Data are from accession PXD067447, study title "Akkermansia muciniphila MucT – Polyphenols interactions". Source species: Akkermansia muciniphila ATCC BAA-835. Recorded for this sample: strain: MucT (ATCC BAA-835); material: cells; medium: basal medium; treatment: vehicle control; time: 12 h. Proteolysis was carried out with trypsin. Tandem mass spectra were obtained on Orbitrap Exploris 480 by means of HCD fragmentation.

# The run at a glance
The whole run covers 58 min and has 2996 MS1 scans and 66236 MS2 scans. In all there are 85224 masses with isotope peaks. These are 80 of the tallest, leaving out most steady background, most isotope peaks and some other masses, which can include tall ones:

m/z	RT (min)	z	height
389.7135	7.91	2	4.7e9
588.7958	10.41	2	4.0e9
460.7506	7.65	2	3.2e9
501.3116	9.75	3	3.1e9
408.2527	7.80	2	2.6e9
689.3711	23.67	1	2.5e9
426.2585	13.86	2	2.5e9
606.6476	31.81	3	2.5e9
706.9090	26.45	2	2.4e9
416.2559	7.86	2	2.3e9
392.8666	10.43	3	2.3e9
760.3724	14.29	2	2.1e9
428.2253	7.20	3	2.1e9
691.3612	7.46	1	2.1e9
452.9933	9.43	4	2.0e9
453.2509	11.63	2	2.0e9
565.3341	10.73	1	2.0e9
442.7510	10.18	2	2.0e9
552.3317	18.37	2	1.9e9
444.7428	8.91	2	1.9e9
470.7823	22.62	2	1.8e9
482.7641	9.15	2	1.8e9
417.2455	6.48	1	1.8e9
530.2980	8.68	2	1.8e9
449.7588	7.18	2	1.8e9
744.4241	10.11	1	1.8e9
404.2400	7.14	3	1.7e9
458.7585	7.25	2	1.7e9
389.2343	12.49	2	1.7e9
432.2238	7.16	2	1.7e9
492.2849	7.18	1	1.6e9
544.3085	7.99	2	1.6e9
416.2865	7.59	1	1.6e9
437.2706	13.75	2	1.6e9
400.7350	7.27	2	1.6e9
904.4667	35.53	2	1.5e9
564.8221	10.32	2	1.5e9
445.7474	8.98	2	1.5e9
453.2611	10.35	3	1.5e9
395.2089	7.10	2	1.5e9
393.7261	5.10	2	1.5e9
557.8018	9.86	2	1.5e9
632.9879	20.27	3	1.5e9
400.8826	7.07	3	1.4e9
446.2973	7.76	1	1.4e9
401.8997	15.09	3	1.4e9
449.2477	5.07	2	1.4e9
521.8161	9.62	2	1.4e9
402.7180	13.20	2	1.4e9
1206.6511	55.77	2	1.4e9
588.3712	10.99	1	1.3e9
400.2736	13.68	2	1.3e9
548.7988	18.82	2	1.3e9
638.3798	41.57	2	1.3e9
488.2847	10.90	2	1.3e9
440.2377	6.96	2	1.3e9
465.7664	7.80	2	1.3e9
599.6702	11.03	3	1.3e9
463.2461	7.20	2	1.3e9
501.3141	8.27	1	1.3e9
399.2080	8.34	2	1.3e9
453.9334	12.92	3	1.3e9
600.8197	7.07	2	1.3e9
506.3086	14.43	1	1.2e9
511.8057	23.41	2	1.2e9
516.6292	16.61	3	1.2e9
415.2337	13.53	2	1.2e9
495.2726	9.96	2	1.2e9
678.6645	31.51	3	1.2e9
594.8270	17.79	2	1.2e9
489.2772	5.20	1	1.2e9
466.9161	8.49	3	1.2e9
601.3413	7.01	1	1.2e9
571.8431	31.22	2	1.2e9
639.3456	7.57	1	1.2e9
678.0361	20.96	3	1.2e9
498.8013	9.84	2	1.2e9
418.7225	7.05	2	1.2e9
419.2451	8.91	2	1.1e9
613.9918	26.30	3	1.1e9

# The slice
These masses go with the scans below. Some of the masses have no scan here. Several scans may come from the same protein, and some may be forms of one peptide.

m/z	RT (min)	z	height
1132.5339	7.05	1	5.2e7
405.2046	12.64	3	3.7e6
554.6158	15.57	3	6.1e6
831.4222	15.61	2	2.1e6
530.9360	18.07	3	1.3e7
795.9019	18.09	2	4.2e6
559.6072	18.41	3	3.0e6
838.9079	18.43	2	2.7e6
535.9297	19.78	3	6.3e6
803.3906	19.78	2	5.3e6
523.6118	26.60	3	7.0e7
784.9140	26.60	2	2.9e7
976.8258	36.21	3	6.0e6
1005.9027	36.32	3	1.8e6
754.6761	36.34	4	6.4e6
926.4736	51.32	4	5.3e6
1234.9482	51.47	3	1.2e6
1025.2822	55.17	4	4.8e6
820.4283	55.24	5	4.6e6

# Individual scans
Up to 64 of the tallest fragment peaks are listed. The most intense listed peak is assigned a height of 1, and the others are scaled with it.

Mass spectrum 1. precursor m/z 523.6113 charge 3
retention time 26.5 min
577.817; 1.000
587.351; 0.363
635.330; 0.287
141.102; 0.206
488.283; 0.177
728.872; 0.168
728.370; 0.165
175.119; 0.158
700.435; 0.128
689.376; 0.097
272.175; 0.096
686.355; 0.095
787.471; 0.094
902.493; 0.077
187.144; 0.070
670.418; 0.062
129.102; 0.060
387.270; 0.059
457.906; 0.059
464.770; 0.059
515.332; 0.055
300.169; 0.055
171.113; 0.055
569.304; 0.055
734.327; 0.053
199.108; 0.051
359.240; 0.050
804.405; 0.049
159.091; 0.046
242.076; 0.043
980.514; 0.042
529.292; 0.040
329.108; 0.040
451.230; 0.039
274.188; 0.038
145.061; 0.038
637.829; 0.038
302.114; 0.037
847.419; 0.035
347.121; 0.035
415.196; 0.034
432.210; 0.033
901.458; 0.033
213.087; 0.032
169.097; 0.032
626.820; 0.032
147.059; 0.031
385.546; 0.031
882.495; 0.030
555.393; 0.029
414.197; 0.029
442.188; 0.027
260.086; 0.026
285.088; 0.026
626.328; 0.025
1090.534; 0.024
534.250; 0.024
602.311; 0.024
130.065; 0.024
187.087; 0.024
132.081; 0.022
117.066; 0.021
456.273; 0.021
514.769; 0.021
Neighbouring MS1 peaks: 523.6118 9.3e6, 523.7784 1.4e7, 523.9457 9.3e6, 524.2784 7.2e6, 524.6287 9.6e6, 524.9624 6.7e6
Peptide call: IWDPEQAAVIRDR
ID confidence: 0.99
Alternatives: none
Peak annotations: 577.82 y10^2 | 635.33 y11^2 | 728.87 y12^2+i | 728.37 y12^2 | 175.12 y1 | 272.18 a2 | 464.77 y8^2 | 300.17 b2 | 171.11 int(AV) | 569.30 y10-NH3^2 | 159.09 imm W | 529.29 y9^2 | 302.11 int(WD) | 415.20 b3 | 213.09 int(DP) | 626.82 y11-NH3^2 | 385.55 y10^3 | 626.33 y11-H2O^2

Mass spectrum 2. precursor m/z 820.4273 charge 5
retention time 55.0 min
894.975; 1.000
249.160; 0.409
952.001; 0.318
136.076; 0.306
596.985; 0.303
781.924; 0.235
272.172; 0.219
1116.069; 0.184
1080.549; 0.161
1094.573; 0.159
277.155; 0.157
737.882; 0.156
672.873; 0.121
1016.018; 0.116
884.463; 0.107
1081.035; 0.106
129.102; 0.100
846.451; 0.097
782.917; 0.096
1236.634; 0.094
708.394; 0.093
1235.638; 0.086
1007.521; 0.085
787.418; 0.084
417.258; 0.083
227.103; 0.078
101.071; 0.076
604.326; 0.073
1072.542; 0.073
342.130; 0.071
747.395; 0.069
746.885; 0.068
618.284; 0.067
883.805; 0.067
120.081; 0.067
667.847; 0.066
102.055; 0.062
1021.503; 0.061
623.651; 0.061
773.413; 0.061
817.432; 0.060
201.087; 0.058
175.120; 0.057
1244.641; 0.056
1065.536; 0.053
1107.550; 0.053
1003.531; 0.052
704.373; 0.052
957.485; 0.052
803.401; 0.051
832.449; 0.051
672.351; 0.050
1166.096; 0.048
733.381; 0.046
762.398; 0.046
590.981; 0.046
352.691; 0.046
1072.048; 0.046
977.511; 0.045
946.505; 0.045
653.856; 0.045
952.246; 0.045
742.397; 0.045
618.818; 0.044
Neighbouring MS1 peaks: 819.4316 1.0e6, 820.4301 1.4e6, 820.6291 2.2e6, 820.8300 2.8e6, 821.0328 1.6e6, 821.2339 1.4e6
Peptide call: YLPEDYLGKVYGIVGTVAEQNPEFAPFARDILDNKR
ID confidence: 0.90
Alternatives: none
Peak annotations: 894.98 y15^2 | 249.16 a2 | 952.00 y16^2 | 136.08 imm Y | 596.99 y15^3 | 781.92 y13^2 | 1116.07 y19^2 | 1080.55 y18^2 | 277.16 b2 | 672.87 y11^2 | 1016.02 y17^2 | 846.45 y14^2 | 708.39 y12^2 | 1235.64 y22-H2O^2 | 1007.52 y17-NH3^2 | 417.26 y3 | 227.10 int(PE) | 101.07 imm Q | 1072.54 y18-NH3^2+i | 342.13 int(PED) | 747.40 b13-H2O^2 | 618.28 b5 | 120.08 imm F | 102.06 imm E | 773.41 y13-NH3^2 | 201.09 int(AE) | 175.12 y1 | 1244.64 y22^2 | 1107.55 y19-NH3^2 | 1072.05 y18-NH3^2

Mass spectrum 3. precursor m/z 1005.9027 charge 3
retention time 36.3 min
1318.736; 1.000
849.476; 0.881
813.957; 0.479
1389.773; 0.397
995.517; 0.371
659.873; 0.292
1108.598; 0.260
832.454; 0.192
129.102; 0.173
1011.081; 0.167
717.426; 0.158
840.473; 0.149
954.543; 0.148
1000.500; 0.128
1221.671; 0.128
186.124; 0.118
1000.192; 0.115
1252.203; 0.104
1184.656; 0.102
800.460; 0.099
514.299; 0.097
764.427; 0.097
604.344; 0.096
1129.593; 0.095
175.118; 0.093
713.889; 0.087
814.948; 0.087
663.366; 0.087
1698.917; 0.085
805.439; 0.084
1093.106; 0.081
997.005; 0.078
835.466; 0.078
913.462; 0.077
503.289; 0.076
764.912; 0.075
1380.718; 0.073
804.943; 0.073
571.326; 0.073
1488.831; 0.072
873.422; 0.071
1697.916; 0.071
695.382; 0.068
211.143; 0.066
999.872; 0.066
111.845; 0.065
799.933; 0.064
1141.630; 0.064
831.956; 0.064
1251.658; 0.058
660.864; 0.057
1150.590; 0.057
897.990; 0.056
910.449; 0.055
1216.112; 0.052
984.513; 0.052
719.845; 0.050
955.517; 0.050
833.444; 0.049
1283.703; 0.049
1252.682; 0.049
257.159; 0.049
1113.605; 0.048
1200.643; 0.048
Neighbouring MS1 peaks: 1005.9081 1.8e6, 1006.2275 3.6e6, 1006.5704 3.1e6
Peptide call: GKAGTVTEEKKPVTTVAPLLYDLTSLQR
ID confidence: 0.90
Alternatives: none
Peak annotations: 1318.74 y11 | 849.48 b17^2 | 813.96 b16^2 | 1389.77 y12 | 995.52 y8 | 659.87 y11^2 | 1108.60 y9 | 832.45 y7 | 1011.08 b20^2 | 717.43 y6 | 840.47 b17-H2O^2 | 954.54 b19^2 | 1221.67 y10 | 186.12 b2 | 514.30 b6 | 764.43 b15^2 | 604.34 y5 | 175.12 y1 | 713.89 b14^2 | 663.37 b13^2 | 1698.92 b17+i | 805.44 b16-NH3^2 | 503.29 y4 | 804.94 b16-H2O^2 | 1488.83 y13 | 873.42 b9 | 1697.92 b17 | 695.38 y12^2 | 211.14 int(PL) | 1141.63 b22-NH3^2 | 897.99 b18^2 | 984.51 b10-NH3 | 257.16 b3

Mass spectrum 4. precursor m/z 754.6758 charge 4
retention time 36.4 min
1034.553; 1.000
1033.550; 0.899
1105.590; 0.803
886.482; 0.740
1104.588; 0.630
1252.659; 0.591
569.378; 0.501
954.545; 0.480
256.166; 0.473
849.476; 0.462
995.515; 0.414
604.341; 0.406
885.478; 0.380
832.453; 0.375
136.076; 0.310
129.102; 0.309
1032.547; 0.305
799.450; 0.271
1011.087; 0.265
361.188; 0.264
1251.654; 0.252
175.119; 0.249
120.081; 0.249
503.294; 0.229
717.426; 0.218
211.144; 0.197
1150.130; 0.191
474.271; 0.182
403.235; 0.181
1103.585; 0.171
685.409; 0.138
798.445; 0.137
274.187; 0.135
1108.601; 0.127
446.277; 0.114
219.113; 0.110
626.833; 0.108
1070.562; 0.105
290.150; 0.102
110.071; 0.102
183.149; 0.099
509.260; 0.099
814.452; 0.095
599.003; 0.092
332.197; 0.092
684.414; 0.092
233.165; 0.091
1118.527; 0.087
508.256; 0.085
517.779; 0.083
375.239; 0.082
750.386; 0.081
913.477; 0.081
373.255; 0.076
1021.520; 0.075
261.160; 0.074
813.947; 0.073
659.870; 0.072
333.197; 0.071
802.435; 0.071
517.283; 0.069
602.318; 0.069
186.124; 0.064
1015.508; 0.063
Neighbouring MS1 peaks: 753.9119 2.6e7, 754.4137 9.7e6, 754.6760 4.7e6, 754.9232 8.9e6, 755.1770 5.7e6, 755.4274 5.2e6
The same neutral mass as scan 3, at another charge and at about the same time. Recurring here: scan 3's y1, y4, y5, y6, y7, y8, y9 and y11^2.
Peptide call: GKAGTVTEEKKPVTTVAPLLYDLTSLQR
ID confidence: 0.90
Alternatives: none
Peak annotations: 954.55 b19^2 | 849.48 b17^2 | 995.52 y8 | 604.34 y5 | 832.45 y7 | 136.08 imm Y | 1011.09 b20^2 | 175.12 y1 | 120.08 b3-H2O^2 | 503.29 y4 | 717.43 y6 | 1150.13 b22^2 | 1108.60 y9 | 599.00 b18^3 | 659.87 y11^2 | 602.32 int(PLLYD) | 186.12 b2
Probable co-eluting peptide: AAIFAFSNDPVVVR, 2+, precursor 753.41. Ions: 256.17 b3 | 274.19 y2 | 373.26 y3 | 403.24 b4 | 474.27 b5 | 569.38 y5 | 798.45 y7 | 885.48 y8 | 1032.55 y9 | 1103.59 y10

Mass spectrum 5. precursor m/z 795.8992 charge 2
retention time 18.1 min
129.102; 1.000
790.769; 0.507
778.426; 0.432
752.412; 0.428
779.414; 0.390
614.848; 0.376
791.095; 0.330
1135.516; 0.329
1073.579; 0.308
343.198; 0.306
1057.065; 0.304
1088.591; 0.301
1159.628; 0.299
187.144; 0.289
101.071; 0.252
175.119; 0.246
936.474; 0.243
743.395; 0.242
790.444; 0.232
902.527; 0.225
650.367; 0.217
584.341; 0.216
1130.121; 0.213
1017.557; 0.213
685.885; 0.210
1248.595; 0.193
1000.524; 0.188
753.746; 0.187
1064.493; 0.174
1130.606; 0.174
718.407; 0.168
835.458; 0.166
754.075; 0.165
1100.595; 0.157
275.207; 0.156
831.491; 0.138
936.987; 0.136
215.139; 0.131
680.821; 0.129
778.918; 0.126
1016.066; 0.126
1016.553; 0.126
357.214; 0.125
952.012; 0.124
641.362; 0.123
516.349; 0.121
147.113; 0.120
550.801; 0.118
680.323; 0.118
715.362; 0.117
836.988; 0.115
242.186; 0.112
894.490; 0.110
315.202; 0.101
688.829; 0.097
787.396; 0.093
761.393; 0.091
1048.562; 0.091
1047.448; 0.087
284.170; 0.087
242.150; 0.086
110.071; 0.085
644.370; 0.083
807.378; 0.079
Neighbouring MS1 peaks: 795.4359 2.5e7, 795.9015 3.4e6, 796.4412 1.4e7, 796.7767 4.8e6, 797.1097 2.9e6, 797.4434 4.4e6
Peptide call: TLQLAQECYEKHK
ID confidence: 0.99
Alternatives: none
Peak annotations: 129.10 y1-H2O | 1135.52 y9 | 343.20 b3 | 187.14 a2 | 101.07 imm Q | 1248.60 y10 | 1064.49 y8 | 215.14 b2 | 680.82 y11-NH3^2+i | 147.11 y1 | 680.32 y11-NH3^2 | 315.20 a3 | 688.83 y11^2 | 787.40 p-NH3^2 | 1047.45 y8-NH3 | 284.17 y2 | 110.07 imm H | 807.38 y6

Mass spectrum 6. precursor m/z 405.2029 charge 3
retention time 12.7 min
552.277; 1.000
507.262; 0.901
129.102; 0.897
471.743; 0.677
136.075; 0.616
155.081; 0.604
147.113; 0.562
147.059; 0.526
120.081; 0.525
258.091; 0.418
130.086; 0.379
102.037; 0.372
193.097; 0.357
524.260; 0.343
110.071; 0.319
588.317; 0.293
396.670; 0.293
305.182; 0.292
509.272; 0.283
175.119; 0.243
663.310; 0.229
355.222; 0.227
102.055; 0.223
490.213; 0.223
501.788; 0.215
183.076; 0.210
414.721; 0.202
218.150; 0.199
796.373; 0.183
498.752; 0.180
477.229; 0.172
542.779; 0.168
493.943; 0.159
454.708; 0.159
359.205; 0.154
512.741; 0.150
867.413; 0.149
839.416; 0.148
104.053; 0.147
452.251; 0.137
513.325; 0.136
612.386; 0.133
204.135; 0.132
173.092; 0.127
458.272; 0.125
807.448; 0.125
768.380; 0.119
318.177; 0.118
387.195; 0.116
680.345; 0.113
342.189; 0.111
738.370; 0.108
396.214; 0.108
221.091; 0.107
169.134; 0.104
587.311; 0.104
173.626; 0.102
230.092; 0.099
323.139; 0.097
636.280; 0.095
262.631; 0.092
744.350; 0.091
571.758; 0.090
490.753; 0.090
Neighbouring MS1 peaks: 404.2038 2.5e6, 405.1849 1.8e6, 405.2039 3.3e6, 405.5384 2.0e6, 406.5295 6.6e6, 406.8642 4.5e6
Peptide call: EAANRYGFSAK
ID confidence: 0.99
Alternatives: none
Peak annotations: 507.26 y9^2 | 129.10 y1-H2O | 471.74 y8^2 | 136.08 imm Y | 147.11 y1 | 120.08 imm F | 130.09 y1-NH3 | 524.26 b5-H2O | 305.18 y3 | 509.27 y5 | 102.06 a1 | 490.21 b9-NH3^2 | 183.08 b2-H2O | 414.72 y7^2 | 218.15 y2 | 498.75 y9-NH3^2 | 542.78 y10^2 | 452.25 y4 | 173.09 a2 | 342.19 int(ANR) | 262.63 b5-H2O^2

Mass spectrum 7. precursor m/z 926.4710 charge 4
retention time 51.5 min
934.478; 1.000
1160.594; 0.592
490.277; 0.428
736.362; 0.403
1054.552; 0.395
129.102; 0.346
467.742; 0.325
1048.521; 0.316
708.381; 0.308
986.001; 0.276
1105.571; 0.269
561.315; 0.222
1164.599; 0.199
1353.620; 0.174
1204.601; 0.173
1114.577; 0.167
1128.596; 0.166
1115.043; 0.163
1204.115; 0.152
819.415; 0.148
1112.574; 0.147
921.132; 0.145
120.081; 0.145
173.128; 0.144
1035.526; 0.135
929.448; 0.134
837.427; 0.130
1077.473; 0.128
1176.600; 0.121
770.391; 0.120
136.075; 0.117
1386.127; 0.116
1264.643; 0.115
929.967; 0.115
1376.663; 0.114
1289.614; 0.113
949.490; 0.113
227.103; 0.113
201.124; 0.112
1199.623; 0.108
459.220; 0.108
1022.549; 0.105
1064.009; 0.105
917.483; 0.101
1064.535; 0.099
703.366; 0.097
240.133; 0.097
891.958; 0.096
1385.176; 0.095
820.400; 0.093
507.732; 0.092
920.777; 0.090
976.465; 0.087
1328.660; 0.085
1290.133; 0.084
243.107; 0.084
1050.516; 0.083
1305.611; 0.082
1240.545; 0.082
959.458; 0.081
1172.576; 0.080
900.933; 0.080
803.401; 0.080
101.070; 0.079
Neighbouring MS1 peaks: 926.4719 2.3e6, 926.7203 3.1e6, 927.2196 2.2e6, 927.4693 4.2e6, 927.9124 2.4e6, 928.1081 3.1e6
Peptide call: TDSRYLPEDYLGKVYGIVGTVAEQNPEFAPFAR
ID confidence: 0.99
Alternatives: none
Peak annotations: 934.48 y8 | 490.28 y4 | 736.36 b6 | 467.74 y8^2 | 1048.52 y9 | 708.38 y6 | 986.00 b17^2 | 1105.57 b20-H2O^2 | 561.32 y5 | 1353.62 b11 | 1114.58 b20^2 | 819.42 b14^2 | 120.08 imm F | 173.13 int(TV-CO) | 1035.53 b18^2 | 929.45 b16^2 | 837.43 y7 | 1077.47 b9 | 1176.60 y10 | 136.08 imm Y | 1376.66 y12 | 227.10 int(PE) | 201.12 int(TV) | 1199.62 b22^2 | 1385.18 b25^2 | 820.40 y7-NH3 | 243.11 int(QN) | 1305.61 y11 | 1240.55 b10 | 900.93 b15^2 | 101.07 imm Q

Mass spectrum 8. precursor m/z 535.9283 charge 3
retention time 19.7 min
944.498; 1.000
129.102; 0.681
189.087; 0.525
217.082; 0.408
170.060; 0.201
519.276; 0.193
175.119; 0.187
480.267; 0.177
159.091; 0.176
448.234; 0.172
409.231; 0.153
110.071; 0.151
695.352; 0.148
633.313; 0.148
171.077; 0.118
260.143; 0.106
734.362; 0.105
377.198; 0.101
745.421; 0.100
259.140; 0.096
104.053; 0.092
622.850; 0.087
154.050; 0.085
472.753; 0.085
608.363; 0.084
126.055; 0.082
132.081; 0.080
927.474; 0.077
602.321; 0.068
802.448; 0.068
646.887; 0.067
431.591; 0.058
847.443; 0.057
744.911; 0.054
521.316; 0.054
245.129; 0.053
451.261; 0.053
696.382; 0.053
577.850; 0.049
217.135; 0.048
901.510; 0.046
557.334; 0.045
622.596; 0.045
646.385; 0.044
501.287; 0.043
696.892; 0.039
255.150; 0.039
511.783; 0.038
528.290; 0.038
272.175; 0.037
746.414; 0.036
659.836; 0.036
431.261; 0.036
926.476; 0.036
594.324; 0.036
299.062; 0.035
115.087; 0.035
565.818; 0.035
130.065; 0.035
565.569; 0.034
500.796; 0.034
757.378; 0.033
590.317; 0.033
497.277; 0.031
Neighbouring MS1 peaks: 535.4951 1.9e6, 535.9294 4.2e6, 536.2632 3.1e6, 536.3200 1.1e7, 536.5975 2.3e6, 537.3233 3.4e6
Peptide call: SEADMKPLTNAAVCR
ID confidence: 0.99
Alternatives: none
Peak annotations: 944.50 y9 | 189.09 a2 | 217.08 b2 | 519.28 y5 | 175.12 y1 | 448.23 y4 | 695.35 y13^2 | 633.31 y6 | 260.14 int(MK) | 734.36 y7 | 377.20 y3 | 104.05 imm M | 472.75 y9^2 | 927.47 y9-NH3 | 602.32 y11^2 | 847.44 y8 | 528.29 y10-NH3^2 | 659.84 y12^2
Probable co-eluting peptide: WLDQRDKNKPFMLVVGHKAPHR, 5+, precursor 535.29. Ions: 409.23 y3 | 480.27 y4 | 608.36 y5 | 745.42 y6 | 802.45 y7 | 901.51 y8

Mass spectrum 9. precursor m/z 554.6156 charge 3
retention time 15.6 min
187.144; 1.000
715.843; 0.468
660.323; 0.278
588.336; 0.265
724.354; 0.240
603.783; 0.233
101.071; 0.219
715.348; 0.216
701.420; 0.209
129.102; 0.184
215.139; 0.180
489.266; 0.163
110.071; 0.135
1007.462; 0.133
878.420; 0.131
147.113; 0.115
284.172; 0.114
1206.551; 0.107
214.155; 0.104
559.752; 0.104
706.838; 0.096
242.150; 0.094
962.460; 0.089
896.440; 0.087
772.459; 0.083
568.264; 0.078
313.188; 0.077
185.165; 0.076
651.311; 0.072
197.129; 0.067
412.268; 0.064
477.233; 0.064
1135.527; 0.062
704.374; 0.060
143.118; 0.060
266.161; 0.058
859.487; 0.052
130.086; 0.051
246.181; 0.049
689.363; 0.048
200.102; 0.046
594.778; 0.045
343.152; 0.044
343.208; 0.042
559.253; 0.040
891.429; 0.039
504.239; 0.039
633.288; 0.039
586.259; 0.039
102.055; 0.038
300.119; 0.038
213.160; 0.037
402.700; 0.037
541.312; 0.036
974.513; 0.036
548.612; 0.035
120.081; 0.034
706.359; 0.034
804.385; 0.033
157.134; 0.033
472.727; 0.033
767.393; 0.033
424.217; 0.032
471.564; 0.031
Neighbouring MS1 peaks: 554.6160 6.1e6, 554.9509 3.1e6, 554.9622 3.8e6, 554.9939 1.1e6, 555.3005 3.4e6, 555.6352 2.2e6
Relative to scan 5, the neutral mass is about 71.04 Da heavier. Shared peaks include that scan's b2, y1 and y2. Moved by the same mass, divided by the ion's charge: that scan's y6 to 878.42, y8 to 1135.53, y9 to 1206.55, y11^2 to 724.35.
Peptide call: TLQLAQEC[Propionamide]YEKHK
ID confidence: 0.90
Alternatives: none
Peak annotations: 187.14 a2 | 715.84 y11-NH3^2 | 660.32 y10^2 | 724.35 y11^2 | 603.78 y9^2 | 101.07 imm Q | 715.35 y11-H2O^2 | 129.10 y1-H2O | 215.14 b2 | 110.07 imm H | 1007.46 y7 | 878.42 y6 | 147.11 y1 | 284.17 y2 | 1206.55 y9 | 214.16 int(LQ-CO) | 559.75 y8-NH3^2 | 242.15 int(LQ) | 568.26 y8^2 | 313.19 int(QLA) | 197.13 b2-H2O | 412.27 y3 | 1135.53 y8 | 704.37 y5 | 266.16 y2-H2O | 130.09 y1-NH3 | 200.10 int(AQ) | 594.78 y9-H2O^2 | 559.25 y8-H2O^2 | 504.24 y7^2 | 102.06 imm E | 541.31 y4 | 548.61 p-H2O^3 | 767.39 b7-NH3

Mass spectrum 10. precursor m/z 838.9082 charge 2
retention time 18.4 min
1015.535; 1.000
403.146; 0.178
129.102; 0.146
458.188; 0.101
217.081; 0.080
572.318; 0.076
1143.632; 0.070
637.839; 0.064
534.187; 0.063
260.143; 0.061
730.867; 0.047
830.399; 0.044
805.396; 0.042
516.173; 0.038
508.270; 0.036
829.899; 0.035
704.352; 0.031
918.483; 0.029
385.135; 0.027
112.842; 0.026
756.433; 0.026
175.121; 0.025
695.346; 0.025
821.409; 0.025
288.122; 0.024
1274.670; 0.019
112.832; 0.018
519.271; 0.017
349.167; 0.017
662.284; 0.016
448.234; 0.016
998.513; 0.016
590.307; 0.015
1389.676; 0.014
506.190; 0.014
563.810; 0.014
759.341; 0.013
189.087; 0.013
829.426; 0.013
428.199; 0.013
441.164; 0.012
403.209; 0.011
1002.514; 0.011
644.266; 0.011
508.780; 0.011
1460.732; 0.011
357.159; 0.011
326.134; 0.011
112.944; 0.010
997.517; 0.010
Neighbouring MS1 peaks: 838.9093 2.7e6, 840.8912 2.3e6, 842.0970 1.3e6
Compared with scan 8, this peptide measures about 71.04 Da heavier. Shared peaks include that scan's b2 and y1. Shifted by that mass: that scan's y3 to 448.23, y4 to 519.27, y5 to 590.31, y6 to 704.35, y7 to 805.40.
Peptide call: SEADMKPLTNAAVC[Propionamide]R
ID confidence: 0.90
Alternatives: none
Peak annotations: 1015.54 y9 | 403.15 b4 | 217.08 b2 | 572.32 y10^2 | 1143.63 y10 | 637.84 y11^2 | 534.19 b5 | 260.14 int(MK) | 730.87 y13^2 | 830.40 p-NH3^2 | 805.40 y7 | 516.17 b5-H2O | 508.27 y9^2 | 829.90 p-H2O^2 | 704.35 y6 | 918.48 y8 | 385.14 b4-H2O | 175.12 y1 | 695.35 y12^2 | 288.12 b3 | 1274.67 y11 | 519.27 y4 | 349.17 y2 | 662.28 b6 | 448.23 y3 | 998.51 y9-NH3 | 590.31 y5 | 506.19 a5 | 563.81 y10-NH3^2 | 759.34 b7 | 189.09 a2 | 428.20 b8-NH3^2 | 403.21 y7^2 | 644.27 b6-H2O | 1460.73 y13 | 997.52 y9-H2O

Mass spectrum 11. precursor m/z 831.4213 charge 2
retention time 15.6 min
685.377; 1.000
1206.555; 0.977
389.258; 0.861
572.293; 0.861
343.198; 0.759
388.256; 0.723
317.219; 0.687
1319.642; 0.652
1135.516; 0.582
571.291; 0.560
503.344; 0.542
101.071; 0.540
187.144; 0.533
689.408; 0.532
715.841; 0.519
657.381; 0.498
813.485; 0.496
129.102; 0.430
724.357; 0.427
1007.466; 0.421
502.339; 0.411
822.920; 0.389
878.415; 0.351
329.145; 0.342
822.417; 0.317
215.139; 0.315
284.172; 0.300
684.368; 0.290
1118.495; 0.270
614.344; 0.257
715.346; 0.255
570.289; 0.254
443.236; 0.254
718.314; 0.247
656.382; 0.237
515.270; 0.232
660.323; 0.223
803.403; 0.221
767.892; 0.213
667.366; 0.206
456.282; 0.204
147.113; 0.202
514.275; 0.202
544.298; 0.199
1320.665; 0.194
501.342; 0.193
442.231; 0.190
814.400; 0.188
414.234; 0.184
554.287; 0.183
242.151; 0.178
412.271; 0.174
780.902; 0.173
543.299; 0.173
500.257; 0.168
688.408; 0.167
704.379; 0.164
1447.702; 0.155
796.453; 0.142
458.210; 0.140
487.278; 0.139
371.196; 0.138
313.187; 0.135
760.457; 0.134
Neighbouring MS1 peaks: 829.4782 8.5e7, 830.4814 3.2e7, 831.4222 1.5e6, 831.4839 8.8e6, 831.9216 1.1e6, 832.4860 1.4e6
The same neutral mass as scan 9, at another charge and at about the same time. The peaks in common include that scan's y3, y5, y6, y7, y8, y9, y10^2 and y11^2.
Peptide call: TLQLAQEC[Propionamide]YEKHK
ID confidence: 0.90
Alternatives: none
Peak annotations: 1206.56 y9 | 343.20 b3 | 1319.64 y10 | 1135.52 y8 | 101.07 imm Q | 187.14 a2 | 715.84 y11-NH3^2 | 129.10 y1-H2O | 724.36 y11^2 | 1007.47 y7 | 822.92 p-NH3^2 | 878.42 y6 | 329.15 int(AQE) | 822.42 p-H2O^2 | 215.14 b2 | 284.17 y2 | 1118.50 y8-NH3 | 715.35 y11-H2O^2 | 660.32 y10^2 | 456.28 b4 | 147.11 y1 | 442.23 int(LAQE) | 412.27 y3 | 780.90 y12^2 | 704.38 y5 | 1447.70 y11 | 313.19 int(QLA)

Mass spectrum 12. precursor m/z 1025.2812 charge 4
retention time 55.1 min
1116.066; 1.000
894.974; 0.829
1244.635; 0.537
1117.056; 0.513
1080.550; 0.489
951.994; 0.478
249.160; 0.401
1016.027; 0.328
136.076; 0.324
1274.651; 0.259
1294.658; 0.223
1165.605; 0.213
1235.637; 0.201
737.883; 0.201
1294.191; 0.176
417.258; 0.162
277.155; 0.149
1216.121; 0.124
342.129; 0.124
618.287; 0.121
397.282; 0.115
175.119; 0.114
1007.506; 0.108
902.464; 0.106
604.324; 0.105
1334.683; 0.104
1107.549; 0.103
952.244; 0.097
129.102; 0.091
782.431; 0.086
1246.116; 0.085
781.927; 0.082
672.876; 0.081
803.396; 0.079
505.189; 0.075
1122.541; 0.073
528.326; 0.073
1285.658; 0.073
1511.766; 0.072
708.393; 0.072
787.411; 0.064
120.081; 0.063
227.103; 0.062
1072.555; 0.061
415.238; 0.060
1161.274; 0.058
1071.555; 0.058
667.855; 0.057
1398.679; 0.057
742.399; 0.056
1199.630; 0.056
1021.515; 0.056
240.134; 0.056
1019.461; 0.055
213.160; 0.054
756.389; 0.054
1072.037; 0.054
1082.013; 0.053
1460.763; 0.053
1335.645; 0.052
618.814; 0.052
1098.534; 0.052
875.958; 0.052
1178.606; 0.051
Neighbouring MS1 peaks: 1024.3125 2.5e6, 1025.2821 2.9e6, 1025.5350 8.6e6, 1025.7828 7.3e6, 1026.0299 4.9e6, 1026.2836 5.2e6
The same neutral mass as scan 2, in a different charge state and at about the same time. Recurring here: that scan's y12^2, y13^2, y15^2, y16^2, y17^2, y18^2, y19^2 and y22^2.
Peptide call: YLPEDYLGKVYGIVGTVAEQNPEFAPFARDILDNKR
ID confidence: 0.99
Alternatives: none
Peak annotations: 1116.07 y19^2 | 894.97 y15^2 | 1244.64 y22^2 | 1080.55 y18^2 | 951.99 y16^2 | 249.16 a2 | 1016.03 y17^2 | 136.08 imm Y | 1274.65 y34^3 | 1165.61 y20^2 | 1235.64 y22-H2O^2 | 1294.19 y23^2 | 417.26 y3 | 277.16 b2 | 1216.12 y21^2 | 342.13 int(PED) | 618.29 b5 | 175.12 y1 | 1007.51 y17-NH3^2 | 1107.55 y19-NH3^2 | 782.43 y13^2+i | 781.93 y13^2 | 672.88 y11^2 | 1285.66 y23-NH3^2 | 1511.77 b13 | 708.39 y12^2 | 120.08 imm F | 227.10 int(PE) | 1071.56 y18-H2O^2 | 1398.68 b12 | 213.16 int(IV) | 756.39 b13^2 | 1072.04 y18-NH3^2 | 1460.76 y26^2 | 875.96 b16-H2O^2 | 1178.61 b10

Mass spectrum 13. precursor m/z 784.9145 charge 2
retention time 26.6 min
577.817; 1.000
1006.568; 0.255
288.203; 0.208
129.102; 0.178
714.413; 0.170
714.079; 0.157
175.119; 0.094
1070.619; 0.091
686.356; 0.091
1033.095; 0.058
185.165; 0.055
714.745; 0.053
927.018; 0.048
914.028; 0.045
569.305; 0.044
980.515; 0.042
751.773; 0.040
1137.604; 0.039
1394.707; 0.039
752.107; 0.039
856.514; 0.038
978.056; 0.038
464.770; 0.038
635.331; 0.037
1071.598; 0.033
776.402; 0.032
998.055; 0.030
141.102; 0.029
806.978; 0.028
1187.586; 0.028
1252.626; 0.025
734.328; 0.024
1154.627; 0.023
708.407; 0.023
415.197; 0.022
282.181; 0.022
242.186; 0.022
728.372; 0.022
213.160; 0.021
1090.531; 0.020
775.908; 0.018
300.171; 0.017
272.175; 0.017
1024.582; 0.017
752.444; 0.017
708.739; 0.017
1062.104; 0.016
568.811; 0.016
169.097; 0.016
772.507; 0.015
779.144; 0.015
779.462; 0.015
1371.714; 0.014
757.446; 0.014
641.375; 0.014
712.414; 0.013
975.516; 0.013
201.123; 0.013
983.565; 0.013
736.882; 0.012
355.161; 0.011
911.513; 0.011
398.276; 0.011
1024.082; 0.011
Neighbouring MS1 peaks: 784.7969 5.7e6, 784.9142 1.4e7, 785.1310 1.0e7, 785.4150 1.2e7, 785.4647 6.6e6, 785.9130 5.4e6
Same neutral mass as scan 1, in a different charge state and at about the same time. The peaks in common include that scan's b2, b3, y1, y8^2, y10^2, y11^2 and y12^2.
Peptide call: IWDPEQAAVIRDR
ID confidence: 0.90
Alternatives: none
Peak annotations: 577.82 y10^2 | 175.12 y1 | 185.17 int(VI-CO) | 569.31 y10-NH3^2 | 1137.60 y10-NH3 | 1394.71 b12 | 464.77 y8^2 | 635.33 y11^2 | 776.40 p-NH3^2 | 1252.63 y11-NH3 | 1154.63 y10 | 415.20 b3 | 728.37 y12^2 | 213.16 int(VI) | 775.91 p-H2O^2 | 300.17 b2 | 272.18 a2 | 568.81 y10-H2O^2 | 641.38 y5-NH3 | 712.41 y6-NH3 | 355.16 int(PEQ) | 911.51 y8-NH3

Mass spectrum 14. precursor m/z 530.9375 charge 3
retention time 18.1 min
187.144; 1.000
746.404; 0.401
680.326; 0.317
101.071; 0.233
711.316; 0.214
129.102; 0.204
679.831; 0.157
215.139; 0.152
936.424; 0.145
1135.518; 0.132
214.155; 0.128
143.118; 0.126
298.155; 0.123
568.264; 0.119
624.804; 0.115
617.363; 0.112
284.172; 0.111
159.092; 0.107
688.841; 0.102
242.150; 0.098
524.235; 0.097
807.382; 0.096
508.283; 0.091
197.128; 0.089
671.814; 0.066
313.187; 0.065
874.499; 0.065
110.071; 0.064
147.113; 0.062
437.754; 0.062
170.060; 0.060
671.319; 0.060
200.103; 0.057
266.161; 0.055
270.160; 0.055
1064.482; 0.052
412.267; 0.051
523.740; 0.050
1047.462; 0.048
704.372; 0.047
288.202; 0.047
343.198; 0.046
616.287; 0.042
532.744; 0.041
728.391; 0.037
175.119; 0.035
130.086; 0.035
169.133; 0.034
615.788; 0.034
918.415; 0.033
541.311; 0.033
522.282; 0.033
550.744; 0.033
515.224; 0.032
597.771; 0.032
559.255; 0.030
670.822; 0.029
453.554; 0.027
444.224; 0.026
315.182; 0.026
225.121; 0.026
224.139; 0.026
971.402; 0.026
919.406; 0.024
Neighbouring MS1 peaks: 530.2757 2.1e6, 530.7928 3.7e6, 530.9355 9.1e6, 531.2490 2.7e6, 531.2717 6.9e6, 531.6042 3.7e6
Same neutral mass as scan 5, in a different charge state and at about the same time. The peaks in common include scan 5's b2, b3, y1, y2, y6, y8, y9 and y11^2.
Peptide call: TLQLAQECYEKHK
ID confidence: 0.99
Alternatives: none
Peak annotations: 187.14 a2 | 680.33 y11-NH3^2 | 101.07 imm Q | 129.10 y1-H2O | 679.83 y11-H2O^2 | 215.14 b2 | 936.42 y7 | 1135.52 y9 | 214.16 int(LQ-CO) | 568.26 y9^2 | 624.80 y10^2 | 284.17 y2 | 688.84 y11^2 | 242.15 int(LQ) | 524.24 y8-NH3^2 | 807.38 y6 | 197.13 b2-H2O | 313.19 int(QLA) | 110.07 imm H | 147.11 y1 | 200.10 int(AQ) | 266.16 y2-H2O | 1064.48 y8 | 412.27 y3 | 523.74 y8-H2O^2 | 1047.46 y8-NH3 | 704.37 y5 | 343.20 b3 | 616.29 y10-NH3^2 | 532.74 y8^2 | 130.09 y1-NH3 | 918.42 y7-H2O | 541.31 y4 | 559.26 y9-H2O^2 | 919.41 y7-NH3
Probable co-eluting peptide: WKETVELR, 2+, precursor 530.79. Ions: 175.12 y1 | 288.20 y2 | 315.18 b2 | 444.22 b3 | 617.36 y5 | 746.40 y6 | 874.50 y7

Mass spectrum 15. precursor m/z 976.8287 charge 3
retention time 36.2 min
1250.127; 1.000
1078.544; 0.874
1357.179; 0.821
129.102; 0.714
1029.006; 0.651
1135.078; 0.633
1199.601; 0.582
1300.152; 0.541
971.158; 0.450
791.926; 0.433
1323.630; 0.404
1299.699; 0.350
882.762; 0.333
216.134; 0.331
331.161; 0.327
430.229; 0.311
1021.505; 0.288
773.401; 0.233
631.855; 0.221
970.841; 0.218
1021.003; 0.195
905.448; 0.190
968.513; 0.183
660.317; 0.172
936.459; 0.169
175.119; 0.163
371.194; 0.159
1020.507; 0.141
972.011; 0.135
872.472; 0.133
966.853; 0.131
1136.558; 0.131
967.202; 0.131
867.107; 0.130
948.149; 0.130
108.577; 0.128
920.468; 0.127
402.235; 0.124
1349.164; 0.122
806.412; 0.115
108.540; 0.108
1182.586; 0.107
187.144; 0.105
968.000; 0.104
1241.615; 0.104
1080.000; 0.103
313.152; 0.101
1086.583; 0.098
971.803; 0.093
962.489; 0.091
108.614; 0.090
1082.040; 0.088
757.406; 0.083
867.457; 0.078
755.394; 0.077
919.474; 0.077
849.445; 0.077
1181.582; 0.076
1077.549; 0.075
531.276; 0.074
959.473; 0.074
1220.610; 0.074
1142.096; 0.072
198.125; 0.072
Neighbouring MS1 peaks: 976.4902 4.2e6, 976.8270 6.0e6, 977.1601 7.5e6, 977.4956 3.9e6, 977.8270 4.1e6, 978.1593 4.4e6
Peptide call: SKDVTEIVNAC[Propionamide]DAGREGELIFHNLAR
ID confidence: 0.40
Alternatives: something unlisted, probability 0.60
Peak annotations: 1250.13 y22^2 | 1078.54 y19^2 | 1357.18 y24^2 | 1029.01 y18^2 | 1135.08 y20^2 | 1199.60 y21^2 | 971.16 p-NH3^3 | 791.93 y14^2 | 216.13 b2 | 331.16 b3 | 430.23 b4 | 773.40 b7 | 968.51 b9-H2O | 660.32 b6 | 936.46 y16^2 | 175.12 y1 | 872.47 b8 | 402.24 a4 | 1241.62 y22-NH3^2 | 313.15 b3-H2O | 757.41 y6 | 755.39 b7-H2O | 849.45 y15^2 | 531.28 b5 | 198.13 b2-H2O

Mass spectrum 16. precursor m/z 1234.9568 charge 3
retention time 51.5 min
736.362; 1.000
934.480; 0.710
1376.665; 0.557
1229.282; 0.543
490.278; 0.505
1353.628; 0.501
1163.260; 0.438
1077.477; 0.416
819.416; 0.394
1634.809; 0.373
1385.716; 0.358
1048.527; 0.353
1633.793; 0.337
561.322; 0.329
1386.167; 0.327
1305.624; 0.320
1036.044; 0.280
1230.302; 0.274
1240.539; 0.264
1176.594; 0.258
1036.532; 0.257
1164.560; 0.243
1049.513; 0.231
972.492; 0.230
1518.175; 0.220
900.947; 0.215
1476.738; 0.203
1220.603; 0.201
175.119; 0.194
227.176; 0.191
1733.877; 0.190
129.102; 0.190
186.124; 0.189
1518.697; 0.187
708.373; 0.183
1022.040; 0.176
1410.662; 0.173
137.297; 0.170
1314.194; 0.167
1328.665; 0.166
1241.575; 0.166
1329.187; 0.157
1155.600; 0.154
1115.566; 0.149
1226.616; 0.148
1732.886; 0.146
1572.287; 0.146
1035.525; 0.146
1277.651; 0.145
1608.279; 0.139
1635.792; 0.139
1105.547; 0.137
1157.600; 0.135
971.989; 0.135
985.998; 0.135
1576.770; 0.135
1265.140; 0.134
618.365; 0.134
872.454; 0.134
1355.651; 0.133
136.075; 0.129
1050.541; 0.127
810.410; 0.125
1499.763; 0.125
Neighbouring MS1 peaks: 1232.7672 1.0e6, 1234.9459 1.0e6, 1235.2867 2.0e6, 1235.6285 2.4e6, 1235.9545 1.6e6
Same neutral mass as scan 7, at another charge and at about the same time. Recurring here: scan 7's y4, y5, y6, y8, y9, y10, y11 and y12.
Peptide call: TDSRYLPEDYLGKVYGIVGTVAEQNPEFAPFAR
ID confidence: 0.99
Alternatives: none
Peak annotations: 736.36 b6 | 934.48 y8 | 1376.67 y12 | 1229.28 p-NH3^3 | 490.28 y4 | 1353.63 b11 | 1077.48 b9 | 819.42 b14^2 | 1634.81 y15+i | 1048.53 y9 | 1633.79 y15 | 561.32 y5 | 1305.62 y11 | 1240.54 b10 | 1176.59 y10 | 900.95 b15^2 | 175.12 y1 | 1733.88 y16+i | 186.12 int(GK) | 708.37 y6 | 1410.66 b12 | 1155.60 b21-NH3^2 | 1732.89 y16 | 1035.53 b18^2 | 1105.55 b20-H2O^2 | 986.00 b17^2 | 1576.77 y14 | 136.08 imm Y | 810.41 b14-H2O^2

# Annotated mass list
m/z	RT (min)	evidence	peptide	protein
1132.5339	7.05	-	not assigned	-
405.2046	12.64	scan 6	EAANRYGFSAK	DNA topoisomerase (B2UQJ6)
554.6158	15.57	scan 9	TLQLAQEC[Propionamide]YEKHK	DNA topoisomerase (B2UQJ6)
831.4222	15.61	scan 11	TLQLAQEC[Propionamide]YEKHK	DNA topoisomerase (B2UQJ6)
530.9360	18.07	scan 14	TLQLAQECYEKHK	DNA topoisomerase (B2UQJ6)
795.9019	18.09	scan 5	TLQLAQECYEKHK	DNA topoisomerase (B2UQJ6)
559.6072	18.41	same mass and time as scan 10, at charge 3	SEADMKPLTNAAVC[Propionamide]R	DNA topoisomerase (B2UQJ6)
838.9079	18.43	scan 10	SEADMKPLTNAAVC[Propionamide]R	DNA topoisomerase (B2UQJ6)
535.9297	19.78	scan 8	SEADMKPLTNAAVCR	DNA topoisomerase (B2UQJ6)
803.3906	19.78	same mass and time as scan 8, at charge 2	SEADMKPLTNAAVCR	DNA topoisomerase (B2UQJ6)
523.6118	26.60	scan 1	IWDPEQAAVIRDR	DNA topoisomerase (B2UQJ6)
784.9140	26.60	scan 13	IWDPEQAAVIRDR	DNA topoisomerase (B2UQJ6)
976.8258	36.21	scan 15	SKDVTEIVNAC[Propionamide]DAGREGELIFHNLAR (only a guess)	DNA topoisomerase (B2UQJ6), if the peptide is right
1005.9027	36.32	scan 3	GKAGTVTEEKKPVTTVAPLLYDLTSLQR	DNA topoisomerase (B2UQJ6)
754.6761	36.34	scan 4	GKAGTVTEEKKPVTTVAPLLYDLTSLQR	DNA topoisomerase (B2UQJ6)
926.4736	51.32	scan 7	TDSRYLPEDYLGKVYGIVGTVAEQNPEFAPFAR	DNA topoisomerase (B2UQJ6)
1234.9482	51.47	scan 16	TDSRYLPEDYLGKVYGIVGTVAEQNPEFAPFAR	DNA topoisomerase (B2UQJ6)
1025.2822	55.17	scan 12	YLPEDYLGKVYGIVGTVAEQNPEFAPFARDILDNKR	DNA topoisomerase (B2UQJ6)
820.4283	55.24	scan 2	YLPEDYLGKVYGIVGTVAEQNPEFAPFARDILDNKR	DNA topoisomerase (B2UQJ6)

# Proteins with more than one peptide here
- Scans 1, 2, 3, 4, 5, 6, 7, 8, 9, 10, 11, 12, 13, 14 and 16: 7 peptides of DNA topoisomerase (Amuc_0898, B2UQJ6). These scans cover residues 155-169, 260-272, 275-313, 315-327 and 334-373 of its 869 residues. Scan 15 may belong here too.